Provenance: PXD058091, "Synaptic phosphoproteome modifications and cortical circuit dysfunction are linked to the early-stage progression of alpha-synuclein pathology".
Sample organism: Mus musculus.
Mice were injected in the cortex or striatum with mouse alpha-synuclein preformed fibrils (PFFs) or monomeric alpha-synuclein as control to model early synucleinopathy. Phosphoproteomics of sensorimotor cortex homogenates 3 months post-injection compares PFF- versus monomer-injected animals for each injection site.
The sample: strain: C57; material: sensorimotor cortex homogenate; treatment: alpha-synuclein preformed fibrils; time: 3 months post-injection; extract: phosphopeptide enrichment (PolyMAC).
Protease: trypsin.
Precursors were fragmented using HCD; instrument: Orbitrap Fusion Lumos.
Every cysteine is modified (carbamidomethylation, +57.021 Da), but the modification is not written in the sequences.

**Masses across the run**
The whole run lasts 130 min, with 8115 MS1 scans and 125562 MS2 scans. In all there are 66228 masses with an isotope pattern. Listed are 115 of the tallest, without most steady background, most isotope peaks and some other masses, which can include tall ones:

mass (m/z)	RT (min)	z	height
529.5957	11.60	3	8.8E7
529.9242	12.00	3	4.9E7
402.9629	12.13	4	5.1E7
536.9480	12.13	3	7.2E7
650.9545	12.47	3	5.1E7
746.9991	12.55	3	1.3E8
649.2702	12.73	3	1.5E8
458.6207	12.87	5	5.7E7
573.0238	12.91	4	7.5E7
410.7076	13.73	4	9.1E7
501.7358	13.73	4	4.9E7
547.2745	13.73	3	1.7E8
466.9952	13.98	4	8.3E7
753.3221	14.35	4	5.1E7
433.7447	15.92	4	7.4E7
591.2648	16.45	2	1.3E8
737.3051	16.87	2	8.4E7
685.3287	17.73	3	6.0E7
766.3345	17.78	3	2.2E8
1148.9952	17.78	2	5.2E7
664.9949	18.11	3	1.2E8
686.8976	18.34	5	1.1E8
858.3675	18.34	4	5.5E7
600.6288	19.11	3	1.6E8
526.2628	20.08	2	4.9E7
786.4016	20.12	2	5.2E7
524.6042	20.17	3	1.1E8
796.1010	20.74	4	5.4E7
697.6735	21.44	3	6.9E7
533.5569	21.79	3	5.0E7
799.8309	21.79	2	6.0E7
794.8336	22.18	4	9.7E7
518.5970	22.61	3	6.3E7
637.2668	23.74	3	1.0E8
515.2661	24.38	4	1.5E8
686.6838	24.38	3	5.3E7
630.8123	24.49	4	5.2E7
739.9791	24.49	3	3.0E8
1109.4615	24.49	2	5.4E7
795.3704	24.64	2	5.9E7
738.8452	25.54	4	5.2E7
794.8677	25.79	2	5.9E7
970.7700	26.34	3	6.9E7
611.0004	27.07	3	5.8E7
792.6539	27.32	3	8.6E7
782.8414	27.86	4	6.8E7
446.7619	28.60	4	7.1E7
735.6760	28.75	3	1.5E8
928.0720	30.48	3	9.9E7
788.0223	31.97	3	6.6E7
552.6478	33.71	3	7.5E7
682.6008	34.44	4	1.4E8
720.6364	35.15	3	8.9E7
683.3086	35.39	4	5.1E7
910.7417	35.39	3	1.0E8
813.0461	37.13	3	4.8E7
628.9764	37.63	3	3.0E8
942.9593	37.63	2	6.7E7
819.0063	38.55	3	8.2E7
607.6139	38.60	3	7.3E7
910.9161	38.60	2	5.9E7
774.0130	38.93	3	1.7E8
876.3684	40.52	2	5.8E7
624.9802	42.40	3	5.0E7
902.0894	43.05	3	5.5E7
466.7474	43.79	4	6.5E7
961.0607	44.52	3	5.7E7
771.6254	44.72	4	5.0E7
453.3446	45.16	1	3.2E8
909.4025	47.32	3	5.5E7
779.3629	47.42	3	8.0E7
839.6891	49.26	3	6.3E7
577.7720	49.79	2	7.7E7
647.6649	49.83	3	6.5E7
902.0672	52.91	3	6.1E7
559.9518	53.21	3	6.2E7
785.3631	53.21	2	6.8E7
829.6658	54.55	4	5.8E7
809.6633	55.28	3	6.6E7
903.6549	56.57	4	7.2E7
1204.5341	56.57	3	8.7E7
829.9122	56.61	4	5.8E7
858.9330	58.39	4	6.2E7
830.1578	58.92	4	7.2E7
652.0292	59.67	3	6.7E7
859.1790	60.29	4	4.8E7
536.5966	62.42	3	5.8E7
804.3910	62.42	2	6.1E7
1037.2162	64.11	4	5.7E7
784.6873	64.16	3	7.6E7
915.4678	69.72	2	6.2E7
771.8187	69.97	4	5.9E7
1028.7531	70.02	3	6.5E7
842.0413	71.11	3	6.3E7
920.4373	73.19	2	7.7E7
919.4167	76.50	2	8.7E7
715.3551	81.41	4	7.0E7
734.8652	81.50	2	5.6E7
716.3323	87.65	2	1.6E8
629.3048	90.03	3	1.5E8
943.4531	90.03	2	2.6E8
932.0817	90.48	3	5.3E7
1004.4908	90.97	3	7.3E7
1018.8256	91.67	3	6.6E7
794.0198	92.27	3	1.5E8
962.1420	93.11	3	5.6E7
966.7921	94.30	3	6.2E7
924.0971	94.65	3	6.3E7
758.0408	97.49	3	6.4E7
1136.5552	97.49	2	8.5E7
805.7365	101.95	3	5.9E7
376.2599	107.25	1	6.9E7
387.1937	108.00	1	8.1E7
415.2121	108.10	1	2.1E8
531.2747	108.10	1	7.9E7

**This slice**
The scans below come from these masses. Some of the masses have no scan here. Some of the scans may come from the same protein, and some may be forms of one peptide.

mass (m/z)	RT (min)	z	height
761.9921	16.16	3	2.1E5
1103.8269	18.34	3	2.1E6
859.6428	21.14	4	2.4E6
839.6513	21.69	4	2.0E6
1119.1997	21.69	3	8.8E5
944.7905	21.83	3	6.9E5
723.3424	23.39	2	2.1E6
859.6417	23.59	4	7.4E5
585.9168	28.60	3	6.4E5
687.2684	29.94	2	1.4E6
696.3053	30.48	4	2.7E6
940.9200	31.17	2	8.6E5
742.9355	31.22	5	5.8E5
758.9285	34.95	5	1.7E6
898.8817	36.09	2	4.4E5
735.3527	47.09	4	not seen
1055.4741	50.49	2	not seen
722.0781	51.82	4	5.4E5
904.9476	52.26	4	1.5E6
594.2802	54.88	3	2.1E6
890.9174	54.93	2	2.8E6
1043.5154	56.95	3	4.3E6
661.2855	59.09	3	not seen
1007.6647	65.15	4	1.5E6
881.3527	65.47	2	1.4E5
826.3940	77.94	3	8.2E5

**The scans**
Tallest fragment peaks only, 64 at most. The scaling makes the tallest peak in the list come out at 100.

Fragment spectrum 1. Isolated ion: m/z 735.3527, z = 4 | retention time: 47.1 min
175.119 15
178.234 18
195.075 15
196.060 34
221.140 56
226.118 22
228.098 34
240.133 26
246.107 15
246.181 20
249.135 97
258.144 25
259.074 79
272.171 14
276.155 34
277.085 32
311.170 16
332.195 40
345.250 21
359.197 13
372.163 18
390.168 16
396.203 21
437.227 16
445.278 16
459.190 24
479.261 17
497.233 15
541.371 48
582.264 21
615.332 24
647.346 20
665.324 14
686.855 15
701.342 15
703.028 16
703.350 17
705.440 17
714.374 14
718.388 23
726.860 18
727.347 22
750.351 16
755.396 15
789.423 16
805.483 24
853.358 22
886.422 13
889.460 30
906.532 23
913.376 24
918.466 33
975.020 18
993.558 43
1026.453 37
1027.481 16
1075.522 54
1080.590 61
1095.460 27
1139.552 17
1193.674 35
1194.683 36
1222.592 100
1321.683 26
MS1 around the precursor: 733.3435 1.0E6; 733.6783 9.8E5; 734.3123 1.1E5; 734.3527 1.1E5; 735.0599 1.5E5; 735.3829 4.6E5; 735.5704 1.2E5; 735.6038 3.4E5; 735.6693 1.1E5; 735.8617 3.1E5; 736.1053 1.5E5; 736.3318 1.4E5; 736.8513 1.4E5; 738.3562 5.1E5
Best candidate: APAPAAPAAAEPQAEAPAAAAS(ph)SEQSVAVKE
Probability correct: 0.55
Other candidates: APAPAAPAAAEPQAEAPAAAASS(ph)EQSVAVKE, 0.25; APAPAAPAAAEPQAEAPAAAASSEQS(ph)VAVKE, 0.10
Localization is not certain.
Source protein: Brain acid soluble protein 1 (Basp1, Q91XV3)
Annotated peaks under the best match:
276.155 y2
889.460 y8
240.133 b3
479.261 b6
647.346 b8
718.388 b9
789.423 b10
918.466 b11
258.144 y2-H2O
615.332 y6-NH3
Probably co-isolated: EM(ox)LSSTTYPVVVK, 2+, precursor 735.38. Ions: y2 246.181, b2 277.085, y3 345.250, b3 390.168, y5 541.371, y7 805.483, y8 906.532, y9 993.558, y10 1080.590, y11 1193.674

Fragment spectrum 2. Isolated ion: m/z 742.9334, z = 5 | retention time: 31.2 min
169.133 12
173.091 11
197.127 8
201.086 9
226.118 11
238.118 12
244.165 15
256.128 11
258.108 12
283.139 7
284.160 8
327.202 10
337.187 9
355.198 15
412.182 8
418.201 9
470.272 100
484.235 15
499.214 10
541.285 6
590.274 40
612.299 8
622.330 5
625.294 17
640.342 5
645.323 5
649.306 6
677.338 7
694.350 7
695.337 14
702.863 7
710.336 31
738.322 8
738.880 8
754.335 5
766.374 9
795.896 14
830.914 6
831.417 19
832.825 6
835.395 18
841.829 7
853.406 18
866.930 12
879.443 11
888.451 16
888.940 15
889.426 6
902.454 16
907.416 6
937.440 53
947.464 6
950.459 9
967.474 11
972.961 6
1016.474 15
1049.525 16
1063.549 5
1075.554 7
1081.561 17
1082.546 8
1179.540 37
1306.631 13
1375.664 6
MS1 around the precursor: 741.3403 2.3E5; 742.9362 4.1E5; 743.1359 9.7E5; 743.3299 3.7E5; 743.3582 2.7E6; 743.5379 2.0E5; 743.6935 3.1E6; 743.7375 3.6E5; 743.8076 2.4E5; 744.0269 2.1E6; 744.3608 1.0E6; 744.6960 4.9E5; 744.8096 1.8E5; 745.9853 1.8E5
Best candidate: AEGAGTEEEGT(ph)PKESEPQAAADATEVKESTEEKPK
Probability correct: 0.50
Other candidates: AEGAGTEEEGTPKES(ph)EPQAAADATEVKESTEEKPK, 0.20; AEGAGT(ph)EEEGTPKESEPQAAADATEVKESTEEKPK, 0.20
Localization is not certain.
Source protein: Brain acid soluble protein 1 (Basp1, Q91XV3)
Annotated peaks under the best match:
244.165 y2
947.464 y8
1075.554 y9
702.863 y12++
795.896 y14++
831.417 y15++
866.930 y16++
902.454 y17++
201.086 b2
258.108 b3
841.829 b16++
694.350 y12-NH3++
832.825 b16-H2O++
173.091 a2

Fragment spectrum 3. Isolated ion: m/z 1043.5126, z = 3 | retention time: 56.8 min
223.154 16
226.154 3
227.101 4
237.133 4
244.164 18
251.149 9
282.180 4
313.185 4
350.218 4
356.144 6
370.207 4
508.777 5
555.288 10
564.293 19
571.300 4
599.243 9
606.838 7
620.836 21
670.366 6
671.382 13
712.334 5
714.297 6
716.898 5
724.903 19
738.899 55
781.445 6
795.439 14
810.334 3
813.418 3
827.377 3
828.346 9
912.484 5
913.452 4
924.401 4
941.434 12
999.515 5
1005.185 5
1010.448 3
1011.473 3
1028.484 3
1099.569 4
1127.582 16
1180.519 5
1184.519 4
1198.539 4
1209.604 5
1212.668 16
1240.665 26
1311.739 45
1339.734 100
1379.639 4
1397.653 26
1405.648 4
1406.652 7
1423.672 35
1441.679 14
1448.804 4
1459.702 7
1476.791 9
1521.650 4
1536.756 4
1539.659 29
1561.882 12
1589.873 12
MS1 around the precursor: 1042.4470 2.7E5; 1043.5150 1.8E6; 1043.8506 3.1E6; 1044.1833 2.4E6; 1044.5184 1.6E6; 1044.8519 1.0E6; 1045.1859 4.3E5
Best candidate: VSIQSRPGSSQLVHIPEETQENISTS(ph)PK
Probability correct: 0.80
Other candidates: VSIQSRPGSSQLVHIPEETQENIS(ph)TSPK, 0.05
Localization is not certain.
Source protein: Phospholipid phosphatase-related protein type 4 (Plppr4, Q7TME0)
Annotated peaks under the best match:
244.164 y2
599.243 y5
712.334 y6
1184.519 y10
1539.659 y13
671.382 b6
912.484 b9
999.515 b10
1127.582 b11
564.293 b11++
1240.665 b12
620.836 b12++
1339.734 b13
670.366 b13++
1476.791 b14
738.899 b14++
1589.873 b15
795.439 b15++
226.154 y2-H2O
313.185 y3-H3PO4
1441.679 y13-H3PO4
1521.650 y13-H2O
1406.652 y25-NH3++
282.180 b3-H2O
555.288 b11-H2O++
1212.668 a12
1311.739 a13
1448.804 a14
1561.882 a15
223.154 internal HI-CO
227.101 internal PE
237.133 internal VH
251.149 internal HI
350.218 internal LVH
356.144 internal PEE
714.297 internal PEETQE

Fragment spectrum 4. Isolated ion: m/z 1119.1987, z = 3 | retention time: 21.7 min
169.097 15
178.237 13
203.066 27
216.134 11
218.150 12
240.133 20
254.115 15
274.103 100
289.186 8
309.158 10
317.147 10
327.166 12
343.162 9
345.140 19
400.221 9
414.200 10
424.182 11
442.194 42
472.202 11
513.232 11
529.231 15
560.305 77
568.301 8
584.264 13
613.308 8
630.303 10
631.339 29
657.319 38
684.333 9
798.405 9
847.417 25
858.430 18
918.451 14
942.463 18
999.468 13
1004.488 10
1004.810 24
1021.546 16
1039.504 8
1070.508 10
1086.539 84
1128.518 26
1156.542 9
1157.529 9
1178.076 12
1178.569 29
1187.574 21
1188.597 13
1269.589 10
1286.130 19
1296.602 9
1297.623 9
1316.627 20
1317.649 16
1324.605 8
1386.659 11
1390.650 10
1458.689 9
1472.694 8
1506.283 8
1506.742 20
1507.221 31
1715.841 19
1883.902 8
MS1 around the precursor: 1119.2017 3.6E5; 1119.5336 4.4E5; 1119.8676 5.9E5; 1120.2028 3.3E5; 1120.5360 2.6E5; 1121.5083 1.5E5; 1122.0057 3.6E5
Best candidate: SDAAPAASDSKPSSAEPAPSSKETPAASEAPSSAAK
Probability correct: 0.99
Source protein: Brain acid soluble protein 1 (Basp1, Q91XV3)
Annotated peaks:
218.150 y2
289.186 y3
560.305 y6
631.339 y7
847.417 y9
918.451 y10
1086.539 y12
1187.574 y13
1316.627 y14
1715.841 y18
858.430 y18++
1883.902 y20
942.463 y20++
1178.076 y25++
1386.659 y29++
203.066 b2
274.103 b3
345.140 b4
442.194 b5
513.232 b6
584.264 b7
424.182 b5-H2O
317.147 a4
414.200 a5
169.097 internal AP
216.134 internal SK
240.133 internal AAP
327.166 internal PAAS
343.162 internal PSSA
400.221 internal SKPS
472.202 internal PSSAE
1178.569 y25++ iso1

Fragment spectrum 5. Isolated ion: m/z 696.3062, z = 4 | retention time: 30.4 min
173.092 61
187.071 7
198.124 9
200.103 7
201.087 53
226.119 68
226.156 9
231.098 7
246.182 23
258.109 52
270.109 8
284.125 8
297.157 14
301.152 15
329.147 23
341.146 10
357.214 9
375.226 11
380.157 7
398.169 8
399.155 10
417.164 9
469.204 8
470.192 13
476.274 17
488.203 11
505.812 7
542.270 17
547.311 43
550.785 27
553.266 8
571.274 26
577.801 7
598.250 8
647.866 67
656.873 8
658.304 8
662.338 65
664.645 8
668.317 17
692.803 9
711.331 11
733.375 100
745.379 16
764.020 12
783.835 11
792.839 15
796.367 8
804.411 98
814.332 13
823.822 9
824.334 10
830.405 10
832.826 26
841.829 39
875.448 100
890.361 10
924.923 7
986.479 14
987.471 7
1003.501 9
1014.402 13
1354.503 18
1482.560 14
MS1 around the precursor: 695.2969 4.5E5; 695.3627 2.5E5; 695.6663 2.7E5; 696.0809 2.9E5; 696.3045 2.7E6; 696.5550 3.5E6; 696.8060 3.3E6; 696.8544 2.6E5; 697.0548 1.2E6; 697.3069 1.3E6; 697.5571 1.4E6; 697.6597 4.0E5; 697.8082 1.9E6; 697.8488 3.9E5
Best candidate: AEGAGTEEEGT(ph)PKESEPQAAADATEVK
Probability correct: 0.70
Other candidates: AEGAGT(ph)EEEGTPKESEPQAAADATEVK, 0.15; AEGAGTEEEGTPKES(ph)EPQAAADATEVK, 0.15
Localization is not certain.
Source protein: Brain acid soluble protein 1 (Basp1, Q91XV3)
Annotated peaks under the best match:
246.182 y2
375.226 y3
476.274 y4
547.311 y5
662.338 y6
733.375 y7
804.411 y8
875.448 y9
1003.501 y10
550.785 y11++
201.087 b2
258.109 b3
329.147 b4
841.829 b16++
890.361 b17++
357.214 y3-H2O
986.479 y10-NH3
542.270 y11-NH3++
469.204 b6-H2O
598.250 b7-H2O
1014.402 b11-H3PO4
792.839 b16-H3PO4++
832.826 b16-H2O++
173.092 a2
301.152 a4
187.071 internal EG
198.124 internal PQ-CO
200.103 internal QA
226.119 internal PQ
226.156 internal PK
231.098 internal TE
297.157 internal PQA
417.164 internal GTEE
571.274 internal PKESE

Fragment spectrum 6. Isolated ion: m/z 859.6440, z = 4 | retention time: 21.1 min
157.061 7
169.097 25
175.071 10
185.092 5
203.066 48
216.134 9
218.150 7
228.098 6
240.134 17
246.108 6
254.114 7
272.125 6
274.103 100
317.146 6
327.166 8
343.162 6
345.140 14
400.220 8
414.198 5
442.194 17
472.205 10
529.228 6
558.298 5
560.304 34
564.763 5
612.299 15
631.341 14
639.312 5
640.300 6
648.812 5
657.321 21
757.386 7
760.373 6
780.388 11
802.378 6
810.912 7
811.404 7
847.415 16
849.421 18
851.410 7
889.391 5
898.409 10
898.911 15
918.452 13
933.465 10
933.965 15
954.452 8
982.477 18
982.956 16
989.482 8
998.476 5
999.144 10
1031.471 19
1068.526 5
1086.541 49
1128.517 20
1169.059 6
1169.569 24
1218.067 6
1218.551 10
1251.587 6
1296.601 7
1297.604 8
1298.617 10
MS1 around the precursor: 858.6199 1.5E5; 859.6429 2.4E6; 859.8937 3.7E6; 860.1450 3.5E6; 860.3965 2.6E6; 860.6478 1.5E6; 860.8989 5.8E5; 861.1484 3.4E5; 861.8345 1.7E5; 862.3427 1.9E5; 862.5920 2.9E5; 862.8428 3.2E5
Against scan 4, this peptide measures about 79.97 Da heavier. The peaks in common include scan 4's b4, b5, y2, y6, y7, y9, y10 and y12. Moved by the same mass, divided by the ion's charge: scan 4's y18++ to 898.409.
Best candidate: SDAAPAASDSKPSSAEPAPSSKET(ph)PAASEAPSSAAK
Probability correct: 0.75
Other candidates: SDAAPAASDSKPSSAEPAPSS(ph)KETPAASEAPSSAAK, 0.15; SDAAPAASDSKPSSAEPAPS(ph)SKETPAASEAPSSAAK, 0.10
Localization is not certain.
Source protein: Brain acid soluble protein 1 (Basp1, Q91XV3)
Annotated peaks under the best match:
218.150 y2
560.304 y6
631.341 y7
847.415 y9
918.452 y10
989.482 y11
1086.541 y12
898.409 y18++
203.066 b2
274.103 b3
345.140 b4
442.194 b5
1068.526 y12-H2O
1169.569 y13-H3PO4
1298.617 y14-H3PO4
849.421 y18-H3PO4++
933.465 y20-H3PO4++
1169.059 y25-H3PO4++
175.071 a2
246.108 a3
317.146 a4
414.198 a5
169.097 internal AP
185.092 internal PS
216.134 internal SK
240.134 internal AAP
254.114 internal PSS-H2O
272.125 internal PSS
327.166 internal PAAS
343.162 internal PSSA
400.220 internal SKPS
472.205 internal PSSAE
529.228 internal PAASDS
898.911 y18++ iso1
933.965 y20-H3PO4++ iso1

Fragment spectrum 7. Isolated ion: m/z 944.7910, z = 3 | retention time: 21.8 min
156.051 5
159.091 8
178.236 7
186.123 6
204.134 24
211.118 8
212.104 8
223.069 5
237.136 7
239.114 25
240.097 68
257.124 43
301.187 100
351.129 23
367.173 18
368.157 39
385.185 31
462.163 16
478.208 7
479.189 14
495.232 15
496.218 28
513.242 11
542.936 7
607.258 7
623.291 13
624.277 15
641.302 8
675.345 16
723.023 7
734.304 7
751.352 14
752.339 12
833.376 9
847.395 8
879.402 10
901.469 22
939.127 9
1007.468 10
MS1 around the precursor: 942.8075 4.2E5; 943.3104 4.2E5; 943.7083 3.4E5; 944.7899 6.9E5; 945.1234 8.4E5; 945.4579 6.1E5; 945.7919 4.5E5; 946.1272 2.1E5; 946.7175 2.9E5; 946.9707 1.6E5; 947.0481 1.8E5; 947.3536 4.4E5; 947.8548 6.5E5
Best candidate: QQQQQQQQQQQQQQQHVTSWPGK
Probability correct: 0.90
Source protein: Vascular endothelial zinc finger 1 (Vezf1, Q9Z162)
Annotated peaks:
204.134 y2
301.187 y3
675.345 y6
257.124 b2
385.185 b3
513.242 b4
641.302 b5
186.123 y2-H2O
239.114 b2-H2O
240.097 b2-NH3
367.173 b3-H2O
368.157 b3-NH3
495.232 b4-H2O
496.218 b4-NH3
623.291 b5-H2O
624.277 b5-NH3
751.352 b6-H2O
752.339 b6-NH3
879.402 b7-H2O
1007.468 b8-H2O
237.136 internal HV
159.091 Imm-W

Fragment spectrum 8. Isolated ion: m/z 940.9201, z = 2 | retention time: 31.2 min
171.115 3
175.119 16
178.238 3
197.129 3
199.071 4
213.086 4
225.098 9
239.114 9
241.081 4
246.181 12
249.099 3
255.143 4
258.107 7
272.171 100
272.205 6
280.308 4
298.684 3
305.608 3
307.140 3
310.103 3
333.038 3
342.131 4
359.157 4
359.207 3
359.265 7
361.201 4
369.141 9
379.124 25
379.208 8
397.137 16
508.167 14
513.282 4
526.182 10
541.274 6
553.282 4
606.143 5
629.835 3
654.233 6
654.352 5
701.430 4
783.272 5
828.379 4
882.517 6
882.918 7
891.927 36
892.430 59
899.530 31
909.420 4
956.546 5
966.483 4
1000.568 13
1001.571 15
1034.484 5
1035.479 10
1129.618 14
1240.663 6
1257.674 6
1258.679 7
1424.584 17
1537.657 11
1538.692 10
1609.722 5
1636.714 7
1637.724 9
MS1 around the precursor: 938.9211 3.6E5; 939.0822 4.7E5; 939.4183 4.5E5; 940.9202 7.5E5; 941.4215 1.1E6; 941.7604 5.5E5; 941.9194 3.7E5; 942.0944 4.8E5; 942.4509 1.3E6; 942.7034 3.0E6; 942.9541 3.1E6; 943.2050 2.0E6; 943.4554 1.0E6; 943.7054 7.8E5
Best candidate: (pyro)-QES(ph)SEQETPTRGELVK
Probability correct: 0.60
Other candidates: (pyro)-QESS(ph)EQETPTRGELVK, 0.40
Localization is not certain.
Source protein: Spectrin beta chain (Sptbn4, Q8VIE5)
Annotated peaks under the best match:
246.181 y2
359.265 y3
701.430 y6
899.530 y8
1000.568 y9
1129.618 y10
1257.674 y11
241.081 b2
310.103 b3-H3PO4
397.137 b4-H3PO4
526.182 b5-H3PO4
606.143 b5-H2O
654.233 b6-H3PO4
783.272 b7-H3PO4
1424.584 b13-H3PO4
213.086 a2
891.927 p-H3PO4++
359.157 internal QET
541.274 internal PTRGE
654.352 internal PTRGEL
892.430 p-H3PO4++ iso1
1001.571 y9 iso1
1258.679 y11 iso1

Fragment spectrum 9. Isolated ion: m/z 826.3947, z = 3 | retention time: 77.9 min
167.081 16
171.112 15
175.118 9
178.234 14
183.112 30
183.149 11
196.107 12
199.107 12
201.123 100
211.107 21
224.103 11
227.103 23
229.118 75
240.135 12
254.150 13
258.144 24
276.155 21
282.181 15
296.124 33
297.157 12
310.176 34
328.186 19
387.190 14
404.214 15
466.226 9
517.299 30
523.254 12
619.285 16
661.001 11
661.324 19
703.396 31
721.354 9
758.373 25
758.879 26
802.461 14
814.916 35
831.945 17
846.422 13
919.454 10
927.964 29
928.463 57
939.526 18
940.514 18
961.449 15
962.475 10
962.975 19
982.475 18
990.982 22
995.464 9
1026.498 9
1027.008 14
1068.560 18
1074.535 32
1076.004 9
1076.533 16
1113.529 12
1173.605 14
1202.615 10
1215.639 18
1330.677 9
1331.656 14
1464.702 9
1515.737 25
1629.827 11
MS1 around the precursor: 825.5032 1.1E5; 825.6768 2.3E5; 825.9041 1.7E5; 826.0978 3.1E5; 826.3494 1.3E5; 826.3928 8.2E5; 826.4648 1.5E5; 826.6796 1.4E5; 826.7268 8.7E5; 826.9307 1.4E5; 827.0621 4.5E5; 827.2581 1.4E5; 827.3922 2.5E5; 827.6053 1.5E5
Best candidate: EVVAGS(ph)PELGQDFEHVSVLQEK
Probability correct: 0.99
Source protein: Spectrin beta chain (Sptbn4, Q8VIE5)
Annotated peaks:
276.155 y2
404.214 y3
517.299 y4
703.396 y6
802.461 y7
939.526 y8
1068.560 y9
1215.639 y10
1330.677 y11
1515.737 y13
758.373 y13++
814.916 y14++
927.964 y16++
229.118 b2
328.186 b3
258.144 y2-H2O
387.190 y3-NH3
721.354 y12-NH3++
919.454 y16-NH3++
962.475 y17-H3PO4++
990.982 y18-H3PO4++
1026.498 y19-H3PO4++
211.107 b2-H2O
310.176 b3-H2O
201.123 a2
171.112 internal VA
199.107 internal PE-CO
227.103 internal PE
758.879 y13++ iso1
928.463 y16++ iso1
962.975 y17-H3PO4++ iso1
1027.008 y19-H3PO4++ iso1

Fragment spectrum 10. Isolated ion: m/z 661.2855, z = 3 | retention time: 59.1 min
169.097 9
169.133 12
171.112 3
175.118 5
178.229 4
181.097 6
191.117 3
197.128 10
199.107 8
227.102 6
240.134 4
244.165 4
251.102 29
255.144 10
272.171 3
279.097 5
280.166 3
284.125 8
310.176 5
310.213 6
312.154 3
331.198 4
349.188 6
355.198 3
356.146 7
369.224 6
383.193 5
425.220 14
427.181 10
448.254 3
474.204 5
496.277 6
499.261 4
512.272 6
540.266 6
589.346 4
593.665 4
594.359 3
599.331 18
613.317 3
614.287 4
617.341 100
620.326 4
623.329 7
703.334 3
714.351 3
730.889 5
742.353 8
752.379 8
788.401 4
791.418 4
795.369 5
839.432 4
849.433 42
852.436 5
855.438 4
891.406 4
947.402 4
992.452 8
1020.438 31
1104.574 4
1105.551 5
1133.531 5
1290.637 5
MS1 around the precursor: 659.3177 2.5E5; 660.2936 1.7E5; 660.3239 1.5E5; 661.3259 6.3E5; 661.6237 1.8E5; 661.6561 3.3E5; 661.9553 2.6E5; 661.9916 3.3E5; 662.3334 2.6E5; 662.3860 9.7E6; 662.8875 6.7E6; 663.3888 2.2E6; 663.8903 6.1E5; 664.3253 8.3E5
Best candidate: MSLQVMDTEPEGQS(ph)PPR
Probability correct: 0.90
Source protein: Phospholipid phosphatase-related protein type 4 (Plppr4, Q7TME0)
Annotated peaks:
175.118 y1
272.171 y2
369.224 y3
947.402 y8
474.204 y8++
255.144 y2-NH3
623.329 y6-H3PO4
425.220 y8-H3PO4++
540.266 y10-H3PO4++
284.125 internal PEG
356.146 internal EPE

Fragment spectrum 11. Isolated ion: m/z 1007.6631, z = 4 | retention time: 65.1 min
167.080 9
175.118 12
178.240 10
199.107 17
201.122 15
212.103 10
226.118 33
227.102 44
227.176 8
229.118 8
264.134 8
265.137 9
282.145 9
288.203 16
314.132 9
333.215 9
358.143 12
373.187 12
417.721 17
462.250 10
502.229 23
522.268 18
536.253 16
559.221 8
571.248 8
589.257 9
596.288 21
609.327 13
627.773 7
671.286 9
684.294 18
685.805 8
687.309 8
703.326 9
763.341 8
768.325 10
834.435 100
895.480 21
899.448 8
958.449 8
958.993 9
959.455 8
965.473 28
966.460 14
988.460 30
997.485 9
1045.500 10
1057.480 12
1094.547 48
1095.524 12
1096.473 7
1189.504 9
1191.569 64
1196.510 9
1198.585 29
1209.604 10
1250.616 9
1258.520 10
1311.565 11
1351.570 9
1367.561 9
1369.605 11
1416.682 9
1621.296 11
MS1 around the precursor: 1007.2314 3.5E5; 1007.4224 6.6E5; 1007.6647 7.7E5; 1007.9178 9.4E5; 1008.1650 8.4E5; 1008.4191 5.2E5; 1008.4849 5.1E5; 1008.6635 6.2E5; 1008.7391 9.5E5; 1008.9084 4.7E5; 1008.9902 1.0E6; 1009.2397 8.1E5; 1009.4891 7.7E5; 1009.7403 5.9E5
Best candidate: unassigned

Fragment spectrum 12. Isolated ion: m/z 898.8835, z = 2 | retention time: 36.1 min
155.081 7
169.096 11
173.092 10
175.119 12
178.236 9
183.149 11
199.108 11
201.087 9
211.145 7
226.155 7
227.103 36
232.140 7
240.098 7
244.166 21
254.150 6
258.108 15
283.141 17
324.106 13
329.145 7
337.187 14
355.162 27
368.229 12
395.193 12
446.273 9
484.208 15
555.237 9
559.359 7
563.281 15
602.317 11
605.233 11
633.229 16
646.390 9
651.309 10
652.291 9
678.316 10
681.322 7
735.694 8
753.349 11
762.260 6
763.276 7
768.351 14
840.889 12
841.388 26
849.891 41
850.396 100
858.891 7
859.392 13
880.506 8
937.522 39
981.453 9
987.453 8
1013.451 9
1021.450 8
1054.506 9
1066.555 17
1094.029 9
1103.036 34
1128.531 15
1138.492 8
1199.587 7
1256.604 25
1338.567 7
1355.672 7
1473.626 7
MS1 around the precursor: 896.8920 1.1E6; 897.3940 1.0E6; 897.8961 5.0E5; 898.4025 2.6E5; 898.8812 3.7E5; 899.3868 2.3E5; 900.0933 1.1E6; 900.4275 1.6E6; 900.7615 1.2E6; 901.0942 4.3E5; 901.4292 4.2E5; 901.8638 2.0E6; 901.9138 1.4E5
Best candidate: (pyro)-QES(ph)ADHEGPHSLTLGR
Probability correct: 0.99
Source protein: Spectrin beta chain (Sptbn4, Q8VIE5)
Annotated peaks:
175.119 y1
232.140 y2
446.273 y4
559.359 y5
646.390 y6
880.506 y8
937.522 y9
1066.555 y10
602.317 y11++
651.309 y12-NH3++
633.229 b6-H3PO4
762.260 b7-H3PO4
849.891 p-H3PO4++

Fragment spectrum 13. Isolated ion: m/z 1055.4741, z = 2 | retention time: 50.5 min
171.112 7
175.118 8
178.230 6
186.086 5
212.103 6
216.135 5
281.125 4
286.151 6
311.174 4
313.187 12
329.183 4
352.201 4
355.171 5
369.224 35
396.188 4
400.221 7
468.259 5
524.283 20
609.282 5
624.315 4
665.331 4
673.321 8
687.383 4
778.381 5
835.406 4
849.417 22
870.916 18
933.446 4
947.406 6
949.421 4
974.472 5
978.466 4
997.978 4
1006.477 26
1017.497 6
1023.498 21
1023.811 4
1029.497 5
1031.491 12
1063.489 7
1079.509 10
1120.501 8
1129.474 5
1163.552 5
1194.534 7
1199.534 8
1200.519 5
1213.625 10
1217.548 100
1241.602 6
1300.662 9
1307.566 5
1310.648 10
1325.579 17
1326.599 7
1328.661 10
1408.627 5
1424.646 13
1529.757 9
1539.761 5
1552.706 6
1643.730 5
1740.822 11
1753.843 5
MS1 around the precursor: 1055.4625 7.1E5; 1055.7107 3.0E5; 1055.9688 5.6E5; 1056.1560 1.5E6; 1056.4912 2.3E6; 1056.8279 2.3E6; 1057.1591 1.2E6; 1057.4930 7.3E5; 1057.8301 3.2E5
Relative to scan 10, the neutral mass is about 128.10 Da heavier. Shared peaks include that scan's y1, y3 and y8.
Best candidate: KMSLQVMDTEPEGQS(ph)PPR
Probability correct: 0.99
Source protein: Phospholipid phosphatase-related protein type 4 (Plppr4, Q7TME0)
Annotated peaks:
175.118 y1
369.224 y3
947.406 y8
687.383 b6
933.446 b8
1163.552 b10
352.201 y3-NH3
849.417 y8-H3PO4
978.466 y9-H3PO4
1079.509 y10-H3PO4
1194.534 y11-H3PO4
1325.579 y12-H3PO4
1424.646 y13-H3PO4
1552.706 y14-H3PO4
1643.730 b15-H3PO4
1740.822 b16-H3PO4
870.916 b16-H3PO4++
1006.477 p-H3PO4++
329.183 internal SLQ

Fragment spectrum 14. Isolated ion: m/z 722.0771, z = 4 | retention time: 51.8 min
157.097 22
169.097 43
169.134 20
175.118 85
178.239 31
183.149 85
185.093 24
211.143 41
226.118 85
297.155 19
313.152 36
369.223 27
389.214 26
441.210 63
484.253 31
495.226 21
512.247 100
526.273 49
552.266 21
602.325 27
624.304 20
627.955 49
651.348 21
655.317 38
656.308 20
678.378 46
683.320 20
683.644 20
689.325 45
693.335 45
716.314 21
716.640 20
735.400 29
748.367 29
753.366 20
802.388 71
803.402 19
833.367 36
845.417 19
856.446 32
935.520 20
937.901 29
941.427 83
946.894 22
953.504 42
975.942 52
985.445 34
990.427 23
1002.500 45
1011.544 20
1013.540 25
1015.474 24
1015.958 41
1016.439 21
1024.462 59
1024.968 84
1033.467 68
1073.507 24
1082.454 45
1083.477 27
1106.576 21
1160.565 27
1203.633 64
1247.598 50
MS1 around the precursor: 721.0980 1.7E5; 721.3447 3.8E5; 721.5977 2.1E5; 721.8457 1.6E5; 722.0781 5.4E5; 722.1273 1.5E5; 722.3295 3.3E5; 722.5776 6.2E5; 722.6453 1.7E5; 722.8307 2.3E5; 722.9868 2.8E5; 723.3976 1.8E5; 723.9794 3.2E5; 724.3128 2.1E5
Best candidate: APQSGAPLPSS(ph)GNEQHSSASIFEHVDR
Probability correct: 0.90
Other candidates: APQSGAPLPSSGNEQHS(ph)SASIFEHVDR, 0.05
Localization is not certain.
Source protein: UPF0606 protein KIAA1549 (Kiaa1549, Q68FD9)
Annotated peaks under the best match:
175.118 y1
389.214 y3
526.273 y4
655.317 y5
802.388 y6
1002.500 y8
1160.565 y10
1247.598 y11
624.304 y11++
990.427 y17++
1082.454 y19++
169.097 b2
297.155 b3
441.210 b5
512.247 b6
941.427 y17-H3PO4++
495.226 b6-NH3
484.253 a6
226.118 internal GAP
313.152 internal PQS

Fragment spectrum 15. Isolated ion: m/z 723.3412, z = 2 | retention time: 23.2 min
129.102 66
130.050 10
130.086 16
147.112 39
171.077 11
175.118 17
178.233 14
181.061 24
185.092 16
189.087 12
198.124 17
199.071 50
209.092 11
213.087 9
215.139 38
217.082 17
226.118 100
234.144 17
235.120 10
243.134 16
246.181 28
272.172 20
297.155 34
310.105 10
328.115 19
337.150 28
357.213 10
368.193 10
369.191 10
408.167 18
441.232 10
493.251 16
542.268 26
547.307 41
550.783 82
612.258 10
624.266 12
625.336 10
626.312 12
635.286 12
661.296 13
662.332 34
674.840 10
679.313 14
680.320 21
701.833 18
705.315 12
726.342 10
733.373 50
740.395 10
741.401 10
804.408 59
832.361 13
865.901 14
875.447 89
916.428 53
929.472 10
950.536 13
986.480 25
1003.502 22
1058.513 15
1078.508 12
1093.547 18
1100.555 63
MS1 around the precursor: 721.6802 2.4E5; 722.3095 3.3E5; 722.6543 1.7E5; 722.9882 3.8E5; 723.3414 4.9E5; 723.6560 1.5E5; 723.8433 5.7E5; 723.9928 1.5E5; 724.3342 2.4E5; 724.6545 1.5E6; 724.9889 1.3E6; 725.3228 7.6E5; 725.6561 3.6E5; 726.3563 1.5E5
Best candidate: ESEPQAAADATEVK
Probability correct: 0.99
Source protein: Brain acid soluble protein 1 (Basp1, Q91XV3)
Annotated peaks:
147.112 y1
246.181 y2
547.307 y5
662.332 y6
733.373 y7
804.408 y8
875.447 y9
1003.502 y10
1100.555 y11
550.783 y11++
217.082 b2
129.102 y1-H2O
130.086 y1-NH3
357.213 y3-H2O
986.480 y10-NH3
493.251 y10-H2O++
542.268 y11-NH3++
199.071 b2-H2O
328.115 b3-H2O
624.266 b6-H2O
189.087 a2
198.124 internal PQ-CO
226.118 internal PQ
297.155 internal PQA
368.193 internal PQAA

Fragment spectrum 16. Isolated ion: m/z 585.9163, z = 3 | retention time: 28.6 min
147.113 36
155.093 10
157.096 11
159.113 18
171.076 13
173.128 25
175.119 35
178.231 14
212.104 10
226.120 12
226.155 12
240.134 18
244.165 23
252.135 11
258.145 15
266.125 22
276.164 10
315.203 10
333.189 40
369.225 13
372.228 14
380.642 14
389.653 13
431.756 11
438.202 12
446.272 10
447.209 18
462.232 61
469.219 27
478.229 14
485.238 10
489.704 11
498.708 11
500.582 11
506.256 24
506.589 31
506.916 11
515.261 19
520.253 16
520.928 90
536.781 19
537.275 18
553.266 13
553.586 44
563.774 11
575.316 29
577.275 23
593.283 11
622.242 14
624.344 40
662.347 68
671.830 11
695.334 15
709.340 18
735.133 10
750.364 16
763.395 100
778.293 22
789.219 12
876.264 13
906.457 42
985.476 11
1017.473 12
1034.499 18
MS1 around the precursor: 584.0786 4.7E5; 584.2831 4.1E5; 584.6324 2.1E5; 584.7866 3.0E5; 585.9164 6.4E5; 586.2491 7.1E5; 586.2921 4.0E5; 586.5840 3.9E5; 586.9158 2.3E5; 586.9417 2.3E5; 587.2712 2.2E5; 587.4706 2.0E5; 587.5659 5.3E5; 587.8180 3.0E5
Best candidate: S(ph)RTAS(ph)GSSVTSLEGTR
Probability correct: 0.25
Other candidates: S(ph)RTASGS(ph)SVTSLEGTR, 0.15; S(ph)RT(ph)ASGSSVTSLEGTR, 0.10; SRTAS(ph)GS(ph)SVTSLEGTR, 0.10
Localization is not certain.
Source protein: Protein NDRG1 (Ndrg1, Q62433), if the peptide is right
Annotated peaks under the best match:
175.119 y1
276.164 y2
333.189 y3
462.232 y4
575.316 y5
662.347 y6
763.395 y7
876.264 b8-H2O
498.708 b10-H3PO4++

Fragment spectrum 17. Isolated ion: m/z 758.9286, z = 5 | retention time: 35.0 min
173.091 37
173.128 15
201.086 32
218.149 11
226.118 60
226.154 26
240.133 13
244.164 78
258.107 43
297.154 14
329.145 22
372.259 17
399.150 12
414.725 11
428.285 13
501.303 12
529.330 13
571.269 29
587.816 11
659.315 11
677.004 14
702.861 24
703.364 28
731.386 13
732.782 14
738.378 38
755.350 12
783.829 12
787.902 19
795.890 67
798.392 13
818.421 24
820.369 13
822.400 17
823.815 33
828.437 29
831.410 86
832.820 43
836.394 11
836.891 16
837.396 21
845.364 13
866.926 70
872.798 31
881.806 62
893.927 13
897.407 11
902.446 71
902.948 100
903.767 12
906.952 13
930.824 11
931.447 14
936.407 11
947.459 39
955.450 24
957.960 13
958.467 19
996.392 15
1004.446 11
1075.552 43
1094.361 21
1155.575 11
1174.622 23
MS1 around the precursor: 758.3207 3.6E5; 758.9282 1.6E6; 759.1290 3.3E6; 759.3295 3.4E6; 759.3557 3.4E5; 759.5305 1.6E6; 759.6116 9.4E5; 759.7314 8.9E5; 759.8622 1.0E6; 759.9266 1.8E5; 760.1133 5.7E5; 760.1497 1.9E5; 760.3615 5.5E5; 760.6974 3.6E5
Best candidate: AEGAGT(ph)EEEGT(ph)PKESEPQAAADATEVKESTEEKPK
Probability correct: 0.65
Other candidates: AEGAGTEEEGT(ph)PKES(ph)EPQAAADATEVKESTEEKPK, 0.20; AEGAGT(ph)EEEGTPKES(ph)EPQAAADATEVKESTEEKPK, 0.10
Localization is not certain.
Source protein: Brain acid soluble protein 1 (Basp1, Q91XV3)
Annotated peaks under the best match:
244.164 y2
372.259 y3
501.303 y4
731.386 y6
818.421 y7
947.459 y8
1075.552 y9
1174.622 y10
587.816 y10++
702.861 y12++
738.378 y13++
795.890 y14++
831.410 y15++
866.926 y16++
902.446 y17++
677.004 y19+++
201.086 b2
258.107 b3
329.145 b4
881.806 b16++
226.154 y2-H2O
822.400 y15-H2O++
893.927 y17-NH3++
957.960 y18-NH3++
1094.361 b11-H3PO4
832.820 b16-H3PO4++
872.798 b16-H2O++
173.091 a2
226.118 internal PQ
297.154 internal PQA
571.269 internal PKESE
703.364 y12++ iso1
902.948 y17++ iso1
958.467 y18-NH3++ iso1

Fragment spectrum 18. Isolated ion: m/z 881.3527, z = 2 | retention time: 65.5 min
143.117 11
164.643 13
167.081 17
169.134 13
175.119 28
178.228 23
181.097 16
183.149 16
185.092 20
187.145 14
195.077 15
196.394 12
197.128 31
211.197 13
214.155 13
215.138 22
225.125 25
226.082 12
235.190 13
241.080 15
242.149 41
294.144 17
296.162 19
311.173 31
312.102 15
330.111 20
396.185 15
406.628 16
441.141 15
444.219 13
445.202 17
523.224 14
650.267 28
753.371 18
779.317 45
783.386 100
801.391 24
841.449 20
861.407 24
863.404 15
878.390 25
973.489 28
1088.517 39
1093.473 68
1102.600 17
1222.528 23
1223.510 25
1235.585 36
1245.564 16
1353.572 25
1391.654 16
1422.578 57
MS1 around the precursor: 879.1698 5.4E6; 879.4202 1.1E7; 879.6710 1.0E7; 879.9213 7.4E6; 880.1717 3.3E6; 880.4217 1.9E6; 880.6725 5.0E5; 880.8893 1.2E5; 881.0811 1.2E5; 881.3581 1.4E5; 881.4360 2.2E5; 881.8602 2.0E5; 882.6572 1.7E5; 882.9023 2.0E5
Best candidate: LQS(ph)MESQVEEWCR
Probability correct: 0.99
Source protein: Spectrin beta chain (Sptbn4, Q8VIE5)
Annotated peaks:
175.119 y1
650.267 y4
779.317 y5
878.390 y6
1093.473 y8
1222.528 y9
1353.572 y10
242.149 b2
1422.578 y11-H3PO4
225.125 b2-NH3
311.173 b3-H3PO4
214.155 a2

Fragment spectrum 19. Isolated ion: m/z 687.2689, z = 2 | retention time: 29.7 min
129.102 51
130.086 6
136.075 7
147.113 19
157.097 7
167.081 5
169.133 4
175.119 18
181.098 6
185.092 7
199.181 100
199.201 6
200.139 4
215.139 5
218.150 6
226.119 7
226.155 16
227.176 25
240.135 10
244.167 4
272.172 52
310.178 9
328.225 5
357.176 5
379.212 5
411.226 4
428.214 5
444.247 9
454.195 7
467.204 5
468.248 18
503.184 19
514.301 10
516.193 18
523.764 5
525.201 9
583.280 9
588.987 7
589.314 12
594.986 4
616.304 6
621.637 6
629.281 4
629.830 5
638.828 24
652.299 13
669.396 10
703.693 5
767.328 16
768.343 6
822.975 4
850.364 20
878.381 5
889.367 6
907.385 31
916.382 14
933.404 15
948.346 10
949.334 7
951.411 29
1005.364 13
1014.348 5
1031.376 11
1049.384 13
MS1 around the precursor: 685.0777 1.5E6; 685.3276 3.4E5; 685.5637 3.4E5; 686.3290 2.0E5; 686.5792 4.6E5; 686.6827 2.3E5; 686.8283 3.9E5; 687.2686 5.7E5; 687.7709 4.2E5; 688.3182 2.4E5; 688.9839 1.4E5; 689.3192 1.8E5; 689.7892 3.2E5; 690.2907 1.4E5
Best candidate: LITT(ph)DS(ph)DGTYK
Probability correct: 0.95
Source protein: UPF0606 protein KIAA1549 (Kiaa1549, Q68FD9)
Annotated peaks:
147.113 y1
310.178 y2
411.226 y3
468.248 y4
583.280 y5
227.176 b2
328.225 b3
129.102 y1-H2O
130.086 y1-NH3
652.299 y6-H3PO4
767.328 y7-H3PO4
948.346 y8-H3PO4
1049.384 y9-H3PO4
525.201 y9-H3PO4++
199.181 a2
136.075 Imm-Y

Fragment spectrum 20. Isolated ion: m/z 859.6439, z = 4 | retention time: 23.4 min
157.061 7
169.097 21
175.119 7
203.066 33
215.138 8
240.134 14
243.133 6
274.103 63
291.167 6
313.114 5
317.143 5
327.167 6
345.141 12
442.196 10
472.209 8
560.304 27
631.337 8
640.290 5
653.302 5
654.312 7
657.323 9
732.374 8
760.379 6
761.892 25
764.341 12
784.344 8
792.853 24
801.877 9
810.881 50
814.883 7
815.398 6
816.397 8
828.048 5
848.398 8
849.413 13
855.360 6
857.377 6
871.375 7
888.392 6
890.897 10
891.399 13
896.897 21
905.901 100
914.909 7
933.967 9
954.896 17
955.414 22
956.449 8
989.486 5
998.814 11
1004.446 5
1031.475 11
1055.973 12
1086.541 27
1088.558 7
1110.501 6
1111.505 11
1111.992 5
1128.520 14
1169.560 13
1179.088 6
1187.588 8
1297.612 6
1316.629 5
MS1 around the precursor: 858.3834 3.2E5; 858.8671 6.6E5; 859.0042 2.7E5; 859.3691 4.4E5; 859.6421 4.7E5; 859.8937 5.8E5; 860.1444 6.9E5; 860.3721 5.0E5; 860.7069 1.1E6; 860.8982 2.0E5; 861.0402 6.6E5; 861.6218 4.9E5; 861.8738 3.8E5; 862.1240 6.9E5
Best candidate: SDAAPAASDSKPSSAEPAPS(ph)SKETPAASEAPSSAAK
Probability correct: 0.40
Other candidates: SDAAPAASDSKPSSAEPAPSS(ph)KETPAASEAPSSAAK, 0.30; SDAAPAAS(ph)DSKPSSAEPAPSSKETPAASEAPSSAAK, 0.05
Localization is not certain.
Source protein: Brain acid soluble protein 1 (Basp1, Q91XV3), if the peptide is right
Annotated peaks under the best match:
560.304 y6
631.337 y7
760.379 y8
989.486 y11
1086.541 y12
1187.588 y13
1316.629 y14
203.066 b2
274.103 b3
345.141 b4
442.196 b5
849.413 y18-H3PO4++
317.143 a4
240.134 internal AAP
327.167 internal PAAS

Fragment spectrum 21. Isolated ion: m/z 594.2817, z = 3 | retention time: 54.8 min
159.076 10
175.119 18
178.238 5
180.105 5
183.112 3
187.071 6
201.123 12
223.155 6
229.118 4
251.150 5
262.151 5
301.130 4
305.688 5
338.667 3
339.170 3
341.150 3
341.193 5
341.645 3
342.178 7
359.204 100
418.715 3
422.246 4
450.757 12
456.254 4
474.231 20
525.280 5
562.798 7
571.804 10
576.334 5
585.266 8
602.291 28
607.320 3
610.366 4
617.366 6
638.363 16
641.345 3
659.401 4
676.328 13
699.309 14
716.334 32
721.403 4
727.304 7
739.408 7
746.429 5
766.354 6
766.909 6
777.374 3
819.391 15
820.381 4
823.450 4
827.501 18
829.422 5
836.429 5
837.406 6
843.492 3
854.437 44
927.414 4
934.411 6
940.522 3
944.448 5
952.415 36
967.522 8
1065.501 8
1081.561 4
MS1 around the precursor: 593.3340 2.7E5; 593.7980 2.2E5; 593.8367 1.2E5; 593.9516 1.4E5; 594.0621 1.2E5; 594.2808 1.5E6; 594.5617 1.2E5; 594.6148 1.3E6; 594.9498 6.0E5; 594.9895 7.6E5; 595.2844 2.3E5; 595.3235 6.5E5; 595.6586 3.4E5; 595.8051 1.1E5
Best candidate: DALRS(ph)LTDLNQDPSR
Probability correct: 0.99
Source protein: Phospholipid phosphatase-related protein type 4 (Plppr4, Q7TME0)
Annotated peaks:
175.119 y1
262.151 y2
359.204 y3
180.105 y3++
474.231 y4
602.291 y5
716.334 y6
829.422 y7
944.448 y8
187.071 b2
456.254 b4
952.415 b8
1065.501 b9
341.193 y3-H2O
342.178 y3-NH3
585.266 y5-NH3
699.309 y6-NH3
927.414 y8-NH3
525.280 b5-H3PO4
638.363 b6-H3PO4
739.408 b7-H3PO4
854.437 b8-H3PO4
934.411 b8-H2O
967.522 b9-H3PO4
1081.561 b10-H3PO4
159.076 a2
201.123 internal DL-CO
229.118 internal DL

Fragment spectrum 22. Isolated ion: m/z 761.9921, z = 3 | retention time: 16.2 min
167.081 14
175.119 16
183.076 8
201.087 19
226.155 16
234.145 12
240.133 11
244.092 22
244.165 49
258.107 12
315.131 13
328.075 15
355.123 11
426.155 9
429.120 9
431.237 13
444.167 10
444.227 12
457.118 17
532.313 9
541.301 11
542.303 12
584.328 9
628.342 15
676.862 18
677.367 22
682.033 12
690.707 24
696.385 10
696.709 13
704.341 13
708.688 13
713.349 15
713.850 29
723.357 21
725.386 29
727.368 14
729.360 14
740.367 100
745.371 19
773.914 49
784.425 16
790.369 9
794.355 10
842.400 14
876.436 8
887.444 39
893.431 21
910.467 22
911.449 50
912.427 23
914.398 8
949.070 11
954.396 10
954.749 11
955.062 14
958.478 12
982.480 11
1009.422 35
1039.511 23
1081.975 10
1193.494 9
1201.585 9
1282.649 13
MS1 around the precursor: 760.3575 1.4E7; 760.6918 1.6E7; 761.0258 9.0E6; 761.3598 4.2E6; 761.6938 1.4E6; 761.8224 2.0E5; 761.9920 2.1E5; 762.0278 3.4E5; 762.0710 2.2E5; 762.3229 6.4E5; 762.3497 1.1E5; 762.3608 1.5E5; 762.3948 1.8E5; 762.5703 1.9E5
Best candidate: AGEAS(ph)AESTGAADGAAPEEGEAKK
Probability correct: 0.50
Other candidates: AGEASAES(ph)TGAADGAAPEEGEAKK, 0.25; AGEASAEST(ph)GAADGAAPEEGEAKK, 0.15
Localization is not certain.
Source protein: Brain acid soluble protein 1 (Basp1, Q91XV3)
Annotated peaks under the best match:
532.313 y5
887.444 y8
444.227 y8++
958.478 y9
1201.585 y12
258.107 b3
914.398 b11-H3PO4

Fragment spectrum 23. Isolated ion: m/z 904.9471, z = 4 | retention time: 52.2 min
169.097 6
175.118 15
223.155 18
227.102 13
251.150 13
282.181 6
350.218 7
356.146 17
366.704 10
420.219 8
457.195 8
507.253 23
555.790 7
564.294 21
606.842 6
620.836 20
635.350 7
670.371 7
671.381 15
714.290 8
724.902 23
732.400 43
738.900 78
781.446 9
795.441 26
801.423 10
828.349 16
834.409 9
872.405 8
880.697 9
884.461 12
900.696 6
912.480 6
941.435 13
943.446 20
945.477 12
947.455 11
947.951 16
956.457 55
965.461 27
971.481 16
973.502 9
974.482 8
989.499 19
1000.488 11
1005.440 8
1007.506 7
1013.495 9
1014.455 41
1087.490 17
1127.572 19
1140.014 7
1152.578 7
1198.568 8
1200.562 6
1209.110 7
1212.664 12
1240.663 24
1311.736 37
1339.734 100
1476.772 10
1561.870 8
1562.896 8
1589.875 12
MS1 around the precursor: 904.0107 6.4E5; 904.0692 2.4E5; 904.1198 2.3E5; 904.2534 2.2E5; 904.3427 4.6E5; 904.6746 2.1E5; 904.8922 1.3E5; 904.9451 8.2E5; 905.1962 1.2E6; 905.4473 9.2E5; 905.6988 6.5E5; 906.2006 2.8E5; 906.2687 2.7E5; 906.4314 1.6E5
Best candidate: VSIQSRPGSSQLVHIPEETQENISTS(ph)PKSSSAR
Probability correct: 0.85
Source protein: Phospholipid phosphatase-related protein type 4 (Plppr4, Q7TME0)
Annotated peaks:
175.118 y1
420.219 y4
507.253 y5
635.350 y6
732.400 y7
366.704 y7++
1087.490 y10
1200.562 y11
1014.455 y18++
671.381 b6
912.480 b9
1127.572 b11
564.294 b11++
1240.663 b12
620.836 b12++
1339.734 b13
670.371 b13++
738.900 b14++
1589.875 b15
795.441 b15++
1209.110 b22++
801.423 y8-H3PO4
989.499 y10-H3PO4
965.461 y18-H3PO4++
1005.440 y18-H2O++
169.097 b2-H2O
282.181 b3-H2O
1212.664 a12
1311.736 a13
900.696 p-NH3++++
223.155 internal HI-CO
227.102 internal PE
251.150 internal HI
350.218 internal LVH
356.146 internal PEE
457.195 internal PEET
714.290 internal PEETQE

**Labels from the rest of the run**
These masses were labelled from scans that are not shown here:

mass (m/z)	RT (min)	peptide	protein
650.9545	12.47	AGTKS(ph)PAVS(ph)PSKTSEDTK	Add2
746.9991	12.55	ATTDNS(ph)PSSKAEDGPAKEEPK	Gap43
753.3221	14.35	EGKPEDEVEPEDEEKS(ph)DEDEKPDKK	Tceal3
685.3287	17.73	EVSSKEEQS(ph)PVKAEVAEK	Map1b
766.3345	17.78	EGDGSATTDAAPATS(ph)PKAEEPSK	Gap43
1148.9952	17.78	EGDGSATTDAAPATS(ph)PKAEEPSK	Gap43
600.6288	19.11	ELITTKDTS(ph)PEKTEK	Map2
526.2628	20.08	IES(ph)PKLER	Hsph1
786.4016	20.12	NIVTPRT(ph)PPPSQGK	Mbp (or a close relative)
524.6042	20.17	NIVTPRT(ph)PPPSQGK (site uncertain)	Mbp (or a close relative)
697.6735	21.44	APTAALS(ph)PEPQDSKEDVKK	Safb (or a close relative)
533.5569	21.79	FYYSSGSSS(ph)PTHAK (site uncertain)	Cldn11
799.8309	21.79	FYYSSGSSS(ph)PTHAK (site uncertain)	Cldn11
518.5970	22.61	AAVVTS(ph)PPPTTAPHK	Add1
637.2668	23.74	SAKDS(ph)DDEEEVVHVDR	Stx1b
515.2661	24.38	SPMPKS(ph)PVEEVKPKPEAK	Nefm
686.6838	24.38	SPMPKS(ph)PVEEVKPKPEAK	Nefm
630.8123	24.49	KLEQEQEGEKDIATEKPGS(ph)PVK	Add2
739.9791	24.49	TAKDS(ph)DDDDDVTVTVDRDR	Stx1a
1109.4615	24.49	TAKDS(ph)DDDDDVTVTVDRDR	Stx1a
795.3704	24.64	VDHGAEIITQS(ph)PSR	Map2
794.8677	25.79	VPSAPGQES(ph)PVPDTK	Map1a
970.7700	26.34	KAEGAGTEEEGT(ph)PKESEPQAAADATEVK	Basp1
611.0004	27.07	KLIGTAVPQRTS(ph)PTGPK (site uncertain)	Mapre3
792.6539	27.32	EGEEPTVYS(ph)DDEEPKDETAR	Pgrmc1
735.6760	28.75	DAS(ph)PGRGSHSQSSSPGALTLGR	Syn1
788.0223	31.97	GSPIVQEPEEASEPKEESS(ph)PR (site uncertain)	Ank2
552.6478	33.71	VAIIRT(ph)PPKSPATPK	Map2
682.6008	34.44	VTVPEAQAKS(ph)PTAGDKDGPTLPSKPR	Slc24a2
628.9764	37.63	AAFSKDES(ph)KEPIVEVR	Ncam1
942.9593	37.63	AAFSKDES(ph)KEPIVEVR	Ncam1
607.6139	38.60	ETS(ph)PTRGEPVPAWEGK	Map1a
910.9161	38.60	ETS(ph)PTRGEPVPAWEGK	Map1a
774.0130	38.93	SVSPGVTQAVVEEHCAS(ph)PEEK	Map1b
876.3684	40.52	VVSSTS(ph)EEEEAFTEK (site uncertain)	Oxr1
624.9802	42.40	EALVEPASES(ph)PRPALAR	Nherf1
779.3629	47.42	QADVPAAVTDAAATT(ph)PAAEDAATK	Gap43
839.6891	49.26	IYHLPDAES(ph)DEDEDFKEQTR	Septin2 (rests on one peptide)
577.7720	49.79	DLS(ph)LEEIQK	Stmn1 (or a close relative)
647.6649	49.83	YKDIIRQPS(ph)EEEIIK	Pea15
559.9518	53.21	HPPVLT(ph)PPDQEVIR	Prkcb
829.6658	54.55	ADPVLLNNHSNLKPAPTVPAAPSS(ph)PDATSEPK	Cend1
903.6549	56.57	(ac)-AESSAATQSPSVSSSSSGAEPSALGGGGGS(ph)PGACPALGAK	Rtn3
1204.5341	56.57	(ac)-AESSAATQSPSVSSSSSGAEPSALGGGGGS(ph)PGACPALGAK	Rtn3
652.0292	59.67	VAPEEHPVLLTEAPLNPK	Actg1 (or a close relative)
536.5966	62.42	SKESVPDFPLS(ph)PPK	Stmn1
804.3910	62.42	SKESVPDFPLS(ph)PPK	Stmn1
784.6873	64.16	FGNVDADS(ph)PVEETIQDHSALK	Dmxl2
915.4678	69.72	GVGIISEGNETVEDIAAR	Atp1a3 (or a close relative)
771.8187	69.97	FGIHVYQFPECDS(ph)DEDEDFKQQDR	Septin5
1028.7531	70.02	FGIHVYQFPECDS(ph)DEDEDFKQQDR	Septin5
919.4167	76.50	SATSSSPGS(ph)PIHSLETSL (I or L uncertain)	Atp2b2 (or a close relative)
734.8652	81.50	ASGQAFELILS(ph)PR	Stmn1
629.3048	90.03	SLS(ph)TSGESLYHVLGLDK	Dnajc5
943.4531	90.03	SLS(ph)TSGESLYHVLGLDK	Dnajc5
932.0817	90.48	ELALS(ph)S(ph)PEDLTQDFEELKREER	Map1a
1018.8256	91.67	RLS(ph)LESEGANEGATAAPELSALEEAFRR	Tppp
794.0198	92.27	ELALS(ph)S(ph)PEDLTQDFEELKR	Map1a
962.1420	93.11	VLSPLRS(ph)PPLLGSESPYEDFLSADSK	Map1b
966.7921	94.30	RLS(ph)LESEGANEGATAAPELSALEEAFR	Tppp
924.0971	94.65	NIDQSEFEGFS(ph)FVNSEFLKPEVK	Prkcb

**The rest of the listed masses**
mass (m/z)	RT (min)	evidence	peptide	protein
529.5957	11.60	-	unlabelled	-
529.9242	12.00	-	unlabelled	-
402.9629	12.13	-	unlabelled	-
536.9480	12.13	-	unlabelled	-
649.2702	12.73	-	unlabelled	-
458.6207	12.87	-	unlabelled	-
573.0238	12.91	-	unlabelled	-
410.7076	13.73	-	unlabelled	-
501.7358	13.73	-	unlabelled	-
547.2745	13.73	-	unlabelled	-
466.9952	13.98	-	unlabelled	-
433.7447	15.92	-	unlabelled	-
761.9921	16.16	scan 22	AGEAS(ph)AESTGAADGAAPEEGEAKK (site uncertain)	Basp1
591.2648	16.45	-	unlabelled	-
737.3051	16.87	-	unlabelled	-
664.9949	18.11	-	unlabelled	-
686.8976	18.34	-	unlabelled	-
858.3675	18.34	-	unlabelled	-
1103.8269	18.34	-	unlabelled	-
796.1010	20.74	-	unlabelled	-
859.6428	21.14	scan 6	SDAAPAASDSKPSSAEPAPSSKET(ph)PAASEAPSSAAK (site uncertain)	Basp1
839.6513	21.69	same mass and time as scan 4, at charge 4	SDAAPAASDSKPSSAEPAPSSKETPAASEAPSSAAK	Basp1
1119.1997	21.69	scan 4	SDAAPAASDSKPSSAEPAPSSKETPAASEAPSSAAK	Basp1
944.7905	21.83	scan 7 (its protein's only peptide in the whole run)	QQQQQQQQQQQQQQQHVTSWPGK	Vezf1 (rests on one peptide)
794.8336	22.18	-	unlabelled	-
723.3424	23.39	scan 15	ESEPQAAADATEVK	Basp1
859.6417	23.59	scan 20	SDAAPAASDSKPSSAEPAPS(ph)SKETPAASEAPSSAAK (only a guess)	Basp1, if the peptide is right
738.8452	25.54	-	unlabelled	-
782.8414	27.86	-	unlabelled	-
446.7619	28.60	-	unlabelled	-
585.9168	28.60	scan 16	S(ph)RTAS(ph)GSSVTSLEGTR (only a guess)	Ndrg1, if the peptide is right
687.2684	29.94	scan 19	LITT(ph)DS(ph)DGTYK	Kiaa1549
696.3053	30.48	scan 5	AEGAGTEEEGT(ph)PKESEPQAAADATEVK (site uncertain)	Basp1
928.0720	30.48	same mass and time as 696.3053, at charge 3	AEGAGTEEEGT(ph)PKESEPQAAADATEVK (site uncertain)	Basp1
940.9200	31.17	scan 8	(pyro)-QES(ph)SEQETPTRGELVK (site uncertain)	Sptbn4
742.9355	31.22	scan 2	AEGAGTEEEGT(ph)PKESEPQAAADATEVKESTEEKPK (site uncertain)	Basp1
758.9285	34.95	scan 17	AEGAGT(ph)EEEGT(ph)PKESEPQAAADATEVKESTEEKPK (site uncertain)	Basp1
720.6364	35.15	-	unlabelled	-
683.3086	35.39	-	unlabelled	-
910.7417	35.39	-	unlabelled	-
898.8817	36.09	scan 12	(pyro)-QES(ph)ADHEGPHSLTLGR	Sptbn4
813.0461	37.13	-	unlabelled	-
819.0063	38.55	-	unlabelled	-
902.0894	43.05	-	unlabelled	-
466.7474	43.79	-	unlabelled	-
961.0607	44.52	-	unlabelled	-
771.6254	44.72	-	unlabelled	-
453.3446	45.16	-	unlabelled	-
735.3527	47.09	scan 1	APAPAAPAAAEPQAEAPAAAAS(ph)SEQSVAVKE (site uncertain)	Basp1
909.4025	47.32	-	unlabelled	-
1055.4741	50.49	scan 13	KMSLQVMDTEPEGQS(ph)PPR	Plppr4
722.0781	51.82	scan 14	APQSGAPLPSS(ph)GNEQHSSASIFEHVDR (site uncertain)	Kiaa1549
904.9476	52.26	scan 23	VSIQSRPGSSQLVHIPEETQENISTS(ph)PKSSSAR	Plppr4
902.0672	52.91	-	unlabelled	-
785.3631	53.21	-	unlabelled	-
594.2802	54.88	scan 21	DALRS(ph)LTDLNQDPSR	Plppr4
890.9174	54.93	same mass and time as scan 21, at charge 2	DALRS(ph)LTDLNQDPSR	Plppr4
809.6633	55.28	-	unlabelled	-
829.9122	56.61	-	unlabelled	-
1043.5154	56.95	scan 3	VSIQSRPGSSQLVHIPEETQENISTS(ph)PK (site uncertain)	Plppr4
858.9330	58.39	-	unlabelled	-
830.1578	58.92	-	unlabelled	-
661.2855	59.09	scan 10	MSLQVMDTEPEGQS(ph)PPR	Plppr4
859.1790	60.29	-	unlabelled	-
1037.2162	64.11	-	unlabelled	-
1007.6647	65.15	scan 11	unlabelled	-
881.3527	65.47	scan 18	LQS(ph)MESQVEEWCR	Sptbn4
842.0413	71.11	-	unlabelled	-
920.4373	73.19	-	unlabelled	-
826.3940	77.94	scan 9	EVVAGS(ph)PELGQDFEHVSVLQEK	Sptbn4
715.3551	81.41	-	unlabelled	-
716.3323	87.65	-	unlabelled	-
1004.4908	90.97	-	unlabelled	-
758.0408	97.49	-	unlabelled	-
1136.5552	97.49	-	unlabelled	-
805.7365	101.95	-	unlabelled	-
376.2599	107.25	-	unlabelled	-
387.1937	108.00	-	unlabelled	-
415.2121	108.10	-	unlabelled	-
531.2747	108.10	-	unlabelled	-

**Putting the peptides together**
- Scans 1, 2, 4, 5, 6, 15, 17 and 22: 6 peptides of Brain acid soluble protein 1 (Basp1, Q91XV3). These scans cover residues 26-60, 124-147 and 160-226 of its 226 residues. Scan 20 may belong here too.
- Scans 3, 10, 13, 21 and 23: 5 peptides of Phospholipid phosphatase-related protein type 4 (Plppr4, Q7TME0). These scans cover residues 343-357, 460-477 and 524-556 of its 766 residues.
- Scans 8, 9, 12 and 18: 4 peptides of Spectrin beta chain (Sptbn4, Q8VIE5). These scans cover residues 1448-1460, 1743-1764, 2266-2281 and 2299-2314 of its 2561 residues.
- Scans 14 and 19: 2 peptides of UPF0606 protein KIAA1549 (Kiaa1549, Q68FD9). These scans cover residues 1434-1460 and 1608-1618 of its 1940 residues.